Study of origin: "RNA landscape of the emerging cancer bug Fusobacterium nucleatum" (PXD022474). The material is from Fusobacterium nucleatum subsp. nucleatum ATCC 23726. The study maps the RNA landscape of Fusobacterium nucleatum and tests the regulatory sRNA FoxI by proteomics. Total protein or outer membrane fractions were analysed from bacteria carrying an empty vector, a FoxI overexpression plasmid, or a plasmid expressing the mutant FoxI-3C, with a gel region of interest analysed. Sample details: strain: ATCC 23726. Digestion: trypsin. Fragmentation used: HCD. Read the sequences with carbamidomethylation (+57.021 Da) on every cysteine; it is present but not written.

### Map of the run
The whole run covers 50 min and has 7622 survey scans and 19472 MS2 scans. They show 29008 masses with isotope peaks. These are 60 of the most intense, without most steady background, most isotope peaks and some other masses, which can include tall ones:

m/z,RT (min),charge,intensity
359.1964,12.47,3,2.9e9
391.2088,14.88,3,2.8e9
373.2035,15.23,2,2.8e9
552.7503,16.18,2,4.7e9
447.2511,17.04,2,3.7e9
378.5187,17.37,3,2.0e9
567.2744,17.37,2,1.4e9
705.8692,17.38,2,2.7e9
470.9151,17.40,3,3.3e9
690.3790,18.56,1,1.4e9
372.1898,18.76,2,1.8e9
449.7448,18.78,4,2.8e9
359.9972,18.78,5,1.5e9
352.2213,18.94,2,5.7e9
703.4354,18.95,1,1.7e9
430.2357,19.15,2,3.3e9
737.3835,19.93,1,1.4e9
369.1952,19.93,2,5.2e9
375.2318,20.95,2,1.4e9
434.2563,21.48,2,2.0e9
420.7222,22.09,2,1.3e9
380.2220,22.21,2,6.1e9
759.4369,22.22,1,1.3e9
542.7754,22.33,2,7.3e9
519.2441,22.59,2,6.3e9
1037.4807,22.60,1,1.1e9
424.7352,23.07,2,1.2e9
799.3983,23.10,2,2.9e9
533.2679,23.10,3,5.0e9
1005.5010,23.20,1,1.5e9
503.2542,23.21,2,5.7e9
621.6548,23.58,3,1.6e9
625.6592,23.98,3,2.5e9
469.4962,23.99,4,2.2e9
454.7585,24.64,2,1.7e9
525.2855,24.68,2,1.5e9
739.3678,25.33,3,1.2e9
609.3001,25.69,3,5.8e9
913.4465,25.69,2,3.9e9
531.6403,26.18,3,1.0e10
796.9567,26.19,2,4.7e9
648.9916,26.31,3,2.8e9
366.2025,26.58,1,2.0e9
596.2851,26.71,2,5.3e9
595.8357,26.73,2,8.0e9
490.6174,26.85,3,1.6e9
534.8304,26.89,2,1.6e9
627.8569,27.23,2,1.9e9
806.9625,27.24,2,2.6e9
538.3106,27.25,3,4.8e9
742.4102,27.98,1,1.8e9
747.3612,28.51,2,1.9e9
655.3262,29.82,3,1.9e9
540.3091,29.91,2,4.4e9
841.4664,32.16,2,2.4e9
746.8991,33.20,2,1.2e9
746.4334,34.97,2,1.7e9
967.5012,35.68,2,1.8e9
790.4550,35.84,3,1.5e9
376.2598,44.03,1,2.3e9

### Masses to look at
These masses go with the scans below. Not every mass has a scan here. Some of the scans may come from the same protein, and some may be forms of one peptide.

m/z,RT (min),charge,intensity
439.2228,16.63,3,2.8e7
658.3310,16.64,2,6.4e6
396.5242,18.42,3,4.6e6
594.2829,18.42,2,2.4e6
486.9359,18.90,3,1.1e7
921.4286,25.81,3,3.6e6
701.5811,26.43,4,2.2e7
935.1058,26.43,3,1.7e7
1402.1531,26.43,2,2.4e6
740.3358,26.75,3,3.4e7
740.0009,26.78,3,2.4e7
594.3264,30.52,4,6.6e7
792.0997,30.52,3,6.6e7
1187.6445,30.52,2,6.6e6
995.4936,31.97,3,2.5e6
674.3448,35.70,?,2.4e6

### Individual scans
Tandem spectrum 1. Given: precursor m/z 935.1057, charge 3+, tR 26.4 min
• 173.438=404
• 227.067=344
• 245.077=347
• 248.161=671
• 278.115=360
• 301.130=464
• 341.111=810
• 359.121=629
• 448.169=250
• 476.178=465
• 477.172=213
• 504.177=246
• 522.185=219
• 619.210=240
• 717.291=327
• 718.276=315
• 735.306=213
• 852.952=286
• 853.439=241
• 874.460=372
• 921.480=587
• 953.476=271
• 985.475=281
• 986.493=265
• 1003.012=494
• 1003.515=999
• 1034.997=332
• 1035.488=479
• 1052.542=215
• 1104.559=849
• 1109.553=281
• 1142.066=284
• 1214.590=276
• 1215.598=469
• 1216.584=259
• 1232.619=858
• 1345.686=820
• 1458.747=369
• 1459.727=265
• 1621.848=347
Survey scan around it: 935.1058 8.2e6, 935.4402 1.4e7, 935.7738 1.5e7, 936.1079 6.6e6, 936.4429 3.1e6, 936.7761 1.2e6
Peptide call: EDNYNVYHM[+15.9949]YIIQTENRNELTK 0.99
Source protein: DegT/DnrJ/EryC1/StrS aminotransferase family protein (degT, D5RFH1)
Ions assigned: 248.161 y2+ +TK | 874.460 y7+ | 1003.515 y8+ +E | 1104.559 y9+ +T | 1232.619 y10+ +Q | 1345.686 y11+ +I | 1621.848 y13+ +YI | 953.476 y15++ +HM[+15.9949] | 1034.997 y16++ +Y | 245.077 b2+ +ED | 359.121 b3+ +N | 522.185 b4+ +Y | 735.306 b6+ +NV | 986.493 y8-NH3+ | 1214.590 y10-H2O+ | 1215.598 y10-NH3+ | 921.480 y15-CH4SO++ | 1003.012 y16-CH4SO++ | 227.067 b2-H2O+ | 341.111 b3-H2O+ | 504.177 b4-H2O+ | 619.210 b5-NH3+ | 717.291 b6-H2O+ | 718.276 b6-NH3+ | 278.115 int(NY) | 301.130 int(YH)

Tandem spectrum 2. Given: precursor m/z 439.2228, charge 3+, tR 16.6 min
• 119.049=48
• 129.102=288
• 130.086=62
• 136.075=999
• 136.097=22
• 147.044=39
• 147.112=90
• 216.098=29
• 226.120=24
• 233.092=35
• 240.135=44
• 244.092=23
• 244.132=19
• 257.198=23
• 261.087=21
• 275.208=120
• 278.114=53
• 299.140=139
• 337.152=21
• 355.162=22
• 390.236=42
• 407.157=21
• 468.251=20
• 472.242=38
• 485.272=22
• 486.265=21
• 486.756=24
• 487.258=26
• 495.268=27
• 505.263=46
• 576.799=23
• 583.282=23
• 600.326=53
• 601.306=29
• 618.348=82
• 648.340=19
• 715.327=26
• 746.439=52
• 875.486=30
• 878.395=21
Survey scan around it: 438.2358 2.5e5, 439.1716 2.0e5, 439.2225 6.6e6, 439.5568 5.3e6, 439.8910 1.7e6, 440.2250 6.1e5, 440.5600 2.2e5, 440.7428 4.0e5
Peptide call: YYNEKLDDKK 0.99
Source protein: DegT/DnrJ/EryC1/StrS aminotransferase family protein (degT, D5RFH1)
Ions assigned: 147.112 y1+ +K | 275.208 y2+ +K | 390.236 y3+ +D | 505.263 y4+ +D | 618.348 y5+ +L | 746.439 y6+ +K | 875.486 y7+ +E | 495.268 y8++ +N | 576.799 y9++ +Y | 129.102 y1-H2O+ | 130.086 y1-NH3+ | 257.198 y2-H2O+ | 244.132 y4-H2O++ | 486.265 y8-H2O++ | 486.756 y8-NH3++ | 299.140 a2+ | 216.098 int(NE-CO) | 244.092 int(NE) | 278.114 int(YN) | 407.157 int(YNE) | 472.242 int(KLDD) | 485.272 int(NEKL) | 136.075 Imm-Y | 487.258 y8-NH3++ M+1

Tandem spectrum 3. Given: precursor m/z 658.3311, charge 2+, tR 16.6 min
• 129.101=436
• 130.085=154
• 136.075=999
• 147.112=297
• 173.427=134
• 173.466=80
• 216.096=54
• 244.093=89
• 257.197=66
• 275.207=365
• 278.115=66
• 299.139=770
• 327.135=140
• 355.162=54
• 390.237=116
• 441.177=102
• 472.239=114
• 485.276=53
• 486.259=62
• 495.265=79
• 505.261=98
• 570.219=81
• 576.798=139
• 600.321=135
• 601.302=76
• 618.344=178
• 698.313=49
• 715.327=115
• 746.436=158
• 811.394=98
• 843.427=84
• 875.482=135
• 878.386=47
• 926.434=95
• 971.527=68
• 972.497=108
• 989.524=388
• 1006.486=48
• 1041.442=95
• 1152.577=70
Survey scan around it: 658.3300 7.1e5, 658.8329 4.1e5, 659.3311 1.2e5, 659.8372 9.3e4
Same neutral mass as scan 2, in a different charge state and at about the same time. Recurring here: scan 2's y2+, y3+, y4+, y5+, y6+, y7+, y8++ and y9++.
Peptide call: YYNEKLDDKK 0.99
Source protein: DegT/DnrJ/EryC1/StrS aminotransferase family protein (degT, D5RFH1)
Ions assigned: 147.112 y1+ +K | 275.207 y2+ +K | 390.237 y3+ +D | 505.261 y4+ +D | 618.344 y5+ +L | 746.436 y6+ +K | 875.482 y7+ +E | 989.524 y8+ +N | 495.265 y8++ | 1152.577 y9+ +Y | 576.798 y9++ | 327.135 b2+ +YY | 441.177 b3+ +N | 570.219 b4+ +E | 698.313 b5+ +K | 811.394 b6+ +L | 926.434 b7+ +D | 1041.442 b8+ +D | 129.101 y1-H2O+ | 130.085 y1-NH3+ | 257.197 y2-H2O+ | 971.527 y8-H2O+ | 972.497 y8-NH3+ | 486.259 y8-H2O++ | 299.139 a2+ | 216.096 int(NE-CO) | 244.093 int(NE) | 278.115 int(YN) | 472.239 int(KLDD) | 136.075 Imm-Y

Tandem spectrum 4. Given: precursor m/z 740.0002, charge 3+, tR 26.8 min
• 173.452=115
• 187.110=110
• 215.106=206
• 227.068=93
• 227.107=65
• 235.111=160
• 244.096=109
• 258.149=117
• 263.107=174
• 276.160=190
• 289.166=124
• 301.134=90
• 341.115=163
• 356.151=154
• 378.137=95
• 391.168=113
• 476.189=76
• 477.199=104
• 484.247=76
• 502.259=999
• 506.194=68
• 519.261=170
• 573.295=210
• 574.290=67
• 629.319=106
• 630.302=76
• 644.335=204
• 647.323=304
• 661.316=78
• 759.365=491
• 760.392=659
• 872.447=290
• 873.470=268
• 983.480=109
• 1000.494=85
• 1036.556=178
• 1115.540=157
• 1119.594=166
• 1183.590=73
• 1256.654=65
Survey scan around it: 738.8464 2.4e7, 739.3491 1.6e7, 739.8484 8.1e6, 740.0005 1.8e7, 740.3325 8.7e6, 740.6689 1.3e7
Peptide call: EDNYNVYHM[+15.9949]YIIQTENR 0.90
Source protein: DegT/DnrJ/EryC1/StrS aminotransferase family protein (degT, D5RFH1)
Ions assigned: 289.166 y2+ +NR | 519.261 y4+ +TE | 647.323 y5+ +Q | 760.392 y6+ +I | 1036.556 y8+ +YI | 1183.590 y9+ +M[+15.9949] | 629.319 y5-H2O+ | 630.302 y5-NH3+ | 1119.594 y9-CH4SO+ | 1256.654 y10-CH4SO+ | 227.068 b2-H2O+ | 341.115 b3-H2O+

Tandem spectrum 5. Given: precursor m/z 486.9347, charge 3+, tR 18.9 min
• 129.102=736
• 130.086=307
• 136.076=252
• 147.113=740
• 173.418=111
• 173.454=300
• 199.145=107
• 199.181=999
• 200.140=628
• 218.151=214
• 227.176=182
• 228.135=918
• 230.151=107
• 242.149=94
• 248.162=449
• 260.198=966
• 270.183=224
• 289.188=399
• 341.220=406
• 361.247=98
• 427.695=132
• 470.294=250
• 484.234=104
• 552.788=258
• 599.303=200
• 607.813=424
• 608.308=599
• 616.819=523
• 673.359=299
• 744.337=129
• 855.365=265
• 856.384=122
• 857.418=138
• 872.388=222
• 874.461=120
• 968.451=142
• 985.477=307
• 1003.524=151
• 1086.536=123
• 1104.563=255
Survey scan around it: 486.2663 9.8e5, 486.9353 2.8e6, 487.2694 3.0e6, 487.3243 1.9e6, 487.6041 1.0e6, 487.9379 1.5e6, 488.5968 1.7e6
Compared with scan 1, the neutral mass is about 1344.51 Da lighter. Recurring here: that scan's y2+, y7+, y8+ and y9+.
Peptide call: IIQTENRNELTK 0.99
Source protein: DegT/DnrJ/EryC1/StrS aminotransferase family protein (degT, D5RFH1)
Ions assigned: 147.113 y1+ +K | 248.162 y2+ +T | 361.247 y3+ +L | 874.461 y7+ | 1003.524 y8+ +E | 1104.563 y9+ +T | 552.788 y9++ | 616.819 y10++ +Q | 673.359 y11++ +I | 227.176 b2+ +II | 129.102 y1-H2O+ | 130.086 y1-NH3+ | 230.151 y2-H2O+ | 1086.536 y9-H2O+ | 607.813 y10-H2O++ | 608.308 y10-NH3++ | 199.181 a2+ | 242.149 int(IQ)

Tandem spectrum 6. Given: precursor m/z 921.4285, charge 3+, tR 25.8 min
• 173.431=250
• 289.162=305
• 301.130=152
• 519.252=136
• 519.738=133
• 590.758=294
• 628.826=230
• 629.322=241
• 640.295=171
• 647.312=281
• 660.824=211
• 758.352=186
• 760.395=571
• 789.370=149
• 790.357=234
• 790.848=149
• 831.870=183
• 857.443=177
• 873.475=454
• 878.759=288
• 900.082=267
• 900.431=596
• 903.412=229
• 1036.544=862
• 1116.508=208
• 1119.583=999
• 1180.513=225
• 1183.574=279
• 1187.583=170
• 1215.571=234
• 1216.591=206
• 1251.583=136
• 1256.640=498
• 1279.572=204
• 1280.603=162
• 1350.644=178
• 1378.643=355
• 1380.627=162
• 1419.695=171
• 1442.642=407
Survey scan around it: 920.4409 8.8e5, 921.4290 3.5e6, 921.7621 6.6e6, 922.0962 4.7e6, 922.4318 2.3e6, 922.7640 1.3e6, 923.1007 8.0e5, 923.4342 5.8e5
Against scan 4, the neutral mass is about 544.28 Da heavier. Recurring here: that scan's y2+, y4+, y5+, y6+, y8+ and y9+.
Peptide call: M[+15.9949]QLREDNYNVYHM[+15.9949]YIIQTENR 0.99
Source protein: DegT/DnrJ/EryC1/StrS aminotransferase family protein (degT, D5RFH1)
Ions assigned: 289.162 y2+ +NR | 519.252 y4+ +TE | 647.312 y5+ +Q | 760.395 y6+ +I | 873.475 y7+ +I | 1036.544 y8+ +Y | 1183.574 y9+ +M[+15.9949] | 660.824 y10++ +H | 789.370 b6+ | 903.412 b7+ +N | 1180.513 b9+ +YN | 590.758 b9++ | 1279.572 b10+ +V | 640.295 b10++ | 1442.642 b11+ +Y | 790.357 b12++ +H | 1119.583 y9-CH4SO+ | 1256.640 y10-CH4SO+ | 628.826 y10-CH4SO++ | 1116.508 b9-CH4SO+ | 1215.571 b10-CH4SO+ | 1378.643 b11-CH4SO+ | 1251.583 a10+ | 301.130 int(YH) | 629.322 y10-CH4SO++ M+1

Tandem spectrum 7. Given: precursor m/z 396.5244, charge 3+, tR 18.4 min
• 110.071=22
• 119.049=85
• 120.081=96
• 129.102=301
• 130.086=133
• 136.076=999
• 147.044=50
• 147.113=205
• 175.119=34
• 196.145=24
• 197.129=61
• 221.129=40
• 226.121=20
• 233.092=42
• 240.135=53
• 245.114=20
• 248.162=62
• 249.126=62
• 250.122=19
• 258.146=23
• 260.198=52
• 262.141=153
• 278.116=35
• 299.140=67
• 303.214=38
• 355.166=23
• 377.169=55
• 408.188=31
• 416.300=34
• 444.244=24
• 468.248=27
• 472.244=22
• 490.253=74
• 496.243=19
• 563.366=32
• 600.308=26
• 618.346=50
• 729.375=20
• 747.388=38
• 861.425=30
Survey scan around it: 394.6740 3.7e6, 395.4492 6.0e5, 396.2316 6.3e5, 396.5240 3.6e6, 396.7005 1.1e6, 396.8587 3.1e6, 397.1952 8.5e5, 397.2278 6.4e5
Relative to scan 2, this peptide measures about 128.10 Da lighter. The peaks in common include scan 2's y1+. Shifted by that mass: scan 2's y3+ to 262.141 (y2+ here), y4+ to 377.169 (y3+ here), y5+ to 490.253 (y4+ here), y6+ to 618.346 (y5+ here), y7+ to 747.388 (y6+ here).
Peptide call: YYNEKLDDK 0.99
Source protein: DegT/DnrJ/EryC1/StrS aminotransferase family protein (degT, D5RFH1)
Ions assigned: 147.113 y1+ +K | 262.141 y2+ +D | 377.169 y3+ +D | 490.253 y4+ +L | 618.346 y5+ +K | 747.388 y6+ +E | 861.425 y7+ +N | 129.102 y1-H2O+ | 130.086 y1-NH3+ | 245.114 y2-NH3+ | 472.244 y4-H2O+ | 729.375 y6-H2O+ | 299.140 a2+ | 240.135 int(EK-H2O) | 258.146 int(EK) | 278.116 int(YN) | 136.076 Imm-Y

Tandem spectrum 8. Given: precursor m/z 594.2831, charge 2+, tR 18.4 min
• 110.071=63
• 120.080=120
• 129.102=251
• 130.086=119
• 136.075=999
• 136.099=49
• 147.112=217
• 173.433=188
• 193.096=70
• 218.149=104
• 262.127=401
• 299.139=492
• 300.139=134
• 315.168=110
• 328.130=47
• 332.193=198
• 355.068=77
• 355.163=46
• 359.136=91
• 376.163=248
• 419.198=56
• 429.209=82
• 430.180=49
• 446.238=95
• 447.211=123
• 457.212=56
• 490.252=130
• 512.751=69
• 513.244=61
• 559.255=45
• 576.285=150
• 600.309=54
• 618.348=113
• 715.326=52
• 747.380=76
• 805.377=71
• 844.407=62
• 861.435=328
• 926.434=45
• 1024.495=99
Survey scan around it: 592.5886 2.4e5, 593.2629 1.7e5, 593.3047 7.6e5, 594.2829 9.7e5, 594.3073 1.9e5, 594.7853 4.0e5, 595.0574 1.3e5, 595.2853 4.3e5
The same neutral mass as scan 7, at another charge and at about the same time. The peaks in common include scan 7's y1+, y4+, y5+, y6+ and y7+.
Peptide call: YYNEKLDDK 0.99
Source protein: DegT/DnrJ/EryC1/StrS aminotransferase family protein (degT, D5RFH1)
Ions assigned: 147.112 y1+ +K | 490.252 y4+ +LDD | 618.348 y5+ +K | 747.380 y6+ +E | 861.435 y7+ +N | 1024.495 y8+ +Y | 512.751 y8++ | 926.434 b7+ | 129.102 y1-H2O+ | 130.086 y1-NH3+ | 844.407 y7-NH3+ | 299.139 a2+ | 136.075 Imm-Y

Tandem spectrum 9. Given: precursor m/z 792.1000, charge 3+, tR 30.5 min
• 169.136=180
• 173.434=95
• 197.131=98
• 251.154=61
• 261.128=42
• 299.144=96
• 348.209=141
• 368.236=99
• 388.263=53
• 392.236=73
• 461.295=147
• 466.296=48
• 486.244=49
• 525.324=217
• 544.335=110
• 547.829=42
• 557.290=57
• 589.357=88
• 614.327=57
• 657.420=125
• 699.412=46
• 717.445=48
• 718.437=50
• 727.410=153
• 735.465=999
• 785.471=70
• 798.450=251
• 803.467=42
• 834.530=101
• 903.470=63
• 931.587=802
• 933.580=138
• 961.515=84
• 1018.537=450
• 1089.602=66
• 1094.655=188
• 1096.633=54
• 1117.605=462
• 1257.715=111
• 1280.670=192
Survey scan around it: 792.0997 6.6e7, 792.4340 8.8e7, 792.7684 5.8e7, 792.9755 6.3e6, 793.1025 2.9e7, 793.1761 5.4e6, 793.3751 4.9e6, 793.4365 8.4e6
Peptide call: KLDEAGIAYGVYYPVPLHLQK 0.99
Source protein: DegT/DnrJ/EryC1/StrS aminotransferase family protein (degT, D5RFH1)
Ions assigned: 388.263 y3+ +LQK | 525.324 y4+ +H | 735.465 y6+ +PL | 368.236 y6++ | 834.530 y7+ +V | 931.587 y8+ +P | 466.296 y8++ | 1094.655 y9+ +Y | 547.829 y9++ | 1257.715 y10+ +Y | 614.327 b6+ | 727.410 b7+ +I | 798.450 b8+ +A | 961.515 b9+ +Y | 1018.537 b10+ +G | 1117.605 b11+ +V | 1280.670 b12+ +Y | 718.437 y6-NH3+ | 699.412 a7+ | 169.136 int(PV-CO) | 197.131 int(PV) | 251.154 int(LH) | 261.128 int(YP) | 348.209 int(PLH) | 461.295 int(PLHL) | 544.335 int(PVPLH) | 589.357 int(PLHLQ) | 657.420 int(PVPLHL)

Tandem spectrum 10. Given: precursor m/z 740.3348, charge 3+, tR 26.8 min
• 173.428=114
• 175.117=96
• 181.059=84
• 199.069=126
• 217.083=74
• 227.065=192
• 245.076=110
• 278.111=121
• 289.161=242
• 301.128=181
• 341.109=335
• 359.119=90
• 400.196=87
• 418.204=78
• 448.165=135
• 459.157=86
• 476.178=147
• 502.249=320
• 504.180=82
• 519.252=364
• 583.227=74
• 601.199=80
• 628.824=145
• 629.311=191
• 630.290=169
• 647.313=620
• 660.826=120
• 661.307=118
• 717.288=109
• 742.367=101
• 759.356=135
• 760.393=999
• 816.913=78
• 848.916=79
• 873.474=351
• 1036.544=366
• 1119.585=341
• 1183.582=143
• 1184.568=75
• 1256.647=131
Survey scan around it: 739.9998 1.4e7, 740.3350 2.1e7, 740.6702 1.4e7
Peptide call: EDNYNVYHM[+15.9949]YIIQTENR selected as M+1 0.99
Source protein: DegT/DnrJ/EryC1/StrS aminotransferase family protein (degT, D5RFH1)
Ions assigned: 175.117 y1+ +R | 289.161 y2+ +N | 418.204 y3+ +E | 519.252 y4+ +T | 647.313 y5+ +Q | 760.393 y6+ +I | 873.474 y7+ +I | 1036.544 y8+ +Y | 1183.582 y9+ +M[+15.9949] | 660.826 y10++ +H | 742.367 y11++ +Y | 848.916 y13++ +NV | 245.076 b2+ +ED | 359.119 b3+ +N | 400.196 y3-H2O+ | 629.311 y5-H2O+ | 630.290 y5-NH3+ | 1119.585 y9-CH4SO+ | 628.824 y10-CH4SO++ | 816.913 y13-CH4SO++ | 227.065 b2-H2O+ | 341.109 b3-H2O+ | 504.180 b4-H2O+ | 717.288 b6-H2O+ | 583.227 b9-NH3++ | 217.083 a2+ | 278.111 int(NY) | 301.128 int(YH) | 448.165 int(YHM[+15.9949])

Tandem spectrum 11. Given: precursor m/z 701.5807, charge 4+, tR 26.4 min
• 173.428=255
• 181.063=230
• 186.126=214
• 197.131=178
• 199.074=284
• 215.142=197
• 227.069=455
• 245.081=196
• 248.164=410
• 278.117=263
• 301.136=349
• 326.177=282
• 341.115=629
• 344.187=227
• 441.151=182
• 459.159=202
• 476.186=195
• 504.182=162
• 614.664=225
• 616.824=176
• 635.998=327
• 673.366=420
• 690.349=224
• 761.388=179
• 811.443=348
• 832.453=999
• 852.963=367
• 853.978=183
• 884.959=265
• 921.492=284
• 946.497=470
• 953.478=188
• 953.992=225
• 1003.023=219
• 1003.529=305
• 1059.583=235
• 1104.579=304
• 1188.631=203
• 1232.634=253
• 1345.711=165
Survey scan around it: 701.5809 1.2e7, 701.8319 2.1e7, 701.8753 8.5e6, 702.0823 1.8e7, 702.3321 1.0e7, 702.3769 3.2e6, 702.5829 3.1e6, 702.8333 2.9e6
Same neutral mass as scan 1, in a different charge state and at about the same time. Shared peaks include that scan's b2+, y2+, y8+, y9+, y10+, y11+ and y15++.
Peptide call: EDNYNVYHM[+15.9949]YIIQTENRNELTK 0.99
Source protein: DegT/DnrJ/EryC1/StrS aminotransferase family protein (degT, D5RFH1)
Ions assigned: 248.164 y2+ +TK | 1003.529 y8+ | 1104.579 y9+ +T | 1232.634 y10+ +Q | 616.824 y10++ | 1345.711 y11+ +I | 673.366 y11++ | 811.443 y13++ +YI | 884.959 y14++ +M[+15.9949] | 953.478 y15++ +H | 635.998 y15+++ | 690.349 y16+++ +Y | 761.388 y18+++ +NV | 245.081 b2+ +ED | 852.963 y14-CH4SO++ | 921.492 y15-CH4SO++ | 227.069 b2-H2O+ | 341.115 b3-H2O+ | 504.182 b4-H2O+ | 278.117 int(NY) | 301.136 int(YH)
Probably mixed in: ITELNPIADSTTK (2+, m/z 701.88): 215.142 b2+ | 344.187 b3+ | 832.453 y8+ | 946.497 y9+ | 1059.583 y10+ | 1188.631 y11+

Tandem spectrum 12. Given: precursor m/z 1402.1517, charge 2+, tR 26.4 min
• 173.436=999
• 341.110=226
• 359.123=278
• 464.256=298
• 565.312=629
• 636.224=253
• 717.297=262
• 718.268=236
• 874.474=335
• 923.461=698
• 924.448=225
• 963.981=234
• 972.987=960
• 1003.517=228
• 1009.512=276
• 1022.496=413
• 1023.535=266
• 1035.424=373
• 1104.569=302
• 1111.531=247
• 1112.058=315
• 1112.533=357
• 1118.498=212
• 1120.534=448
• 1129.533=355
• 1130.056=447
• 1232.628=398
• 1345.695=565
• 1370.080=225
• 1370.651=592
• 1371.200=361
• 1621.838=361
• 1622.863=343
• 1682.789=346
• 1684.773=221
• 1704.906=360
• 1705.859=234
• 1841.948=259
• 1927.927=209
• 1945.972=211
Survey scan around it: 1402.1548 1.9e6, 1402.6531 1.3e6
Same neutral mass as scan 11, at another charge and at about the same time. The peaks in common include scan 11's y8+, y9+, y10+ and y11+.
Peptide call: EDNYNVYHM[+15.9949]YIIQTENRNELTK 0.90
Source protein: DegT/DnrJ/EryC1/StrS aminotransferase family protein (degT, D5RFH1)
Ions assigned: 874.474 y7+ | 1003.517 y8+ +E | 1104.569 y9+ +T | 1232.628 y10+ +Q | 1345.695 y11+ +I | 1621.838 y13+ +YI | 359.123 b3+ +EDN | 636.224 b5+ +YN | 1035.424 b8+ +VYH | 1841.948 y15-CH4SO+ | 341.110 b3-H2O+ | 717.297 b6-H2O+ | 718.268 b6-NH3+

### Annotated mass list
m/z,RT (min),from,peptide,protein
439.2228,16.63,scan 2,YYNEKLDDKK,degT
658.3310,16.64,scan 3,YYNEKLDDKK,degT
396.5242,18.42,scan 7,YYNEKLDDK,degT
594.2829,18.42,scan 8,YYNEKLDDK,degT
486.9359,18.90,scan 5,IIQTENRNELTK,degT
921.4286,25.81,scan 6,M[+15.9949]QLREDNYNVYHM[+15.9949]YIIQTENR,degT
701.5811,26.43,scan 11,EDNYNVYHM[+15.9949]YIIQTENRNELTK,degT
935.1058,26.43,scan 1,EDNYNVYHM[+15.9949]YIIQTENRNELTK,degT
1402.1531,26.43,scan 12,EDNYNVYHM[+15.9949]YIIQTENRNELTK,degT
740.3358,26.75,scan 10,EDNYNVYHM[+15.9949]YIIQTENR selected as M+1,degT
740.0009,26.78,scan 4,EDNYNVYHM[+15.9949]YIIQTENR,degT
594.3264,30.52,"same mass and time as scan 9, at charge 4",KLDEAGIAYGVYYPVPLHLQK,degT
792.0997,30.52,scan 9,KLDEAGIAYGVYYPVPLHLQK,degT
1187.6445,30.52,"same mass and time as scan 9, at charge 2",KLDEAGIAYGVYYPVPLHLQK,degT
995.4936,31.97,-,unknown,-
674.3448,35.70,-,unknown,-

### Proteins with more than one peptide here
- Scans 1, 2, 3, 4, 5, 6, 7, 8, 9, 10, 11 and 12: 7 peptides of DegT/DnrJ/EryC1/StrS aminotransferase family protein (degT, D5RFH1). These scans cover residues 296-305 and 309-355 of its 402 residues.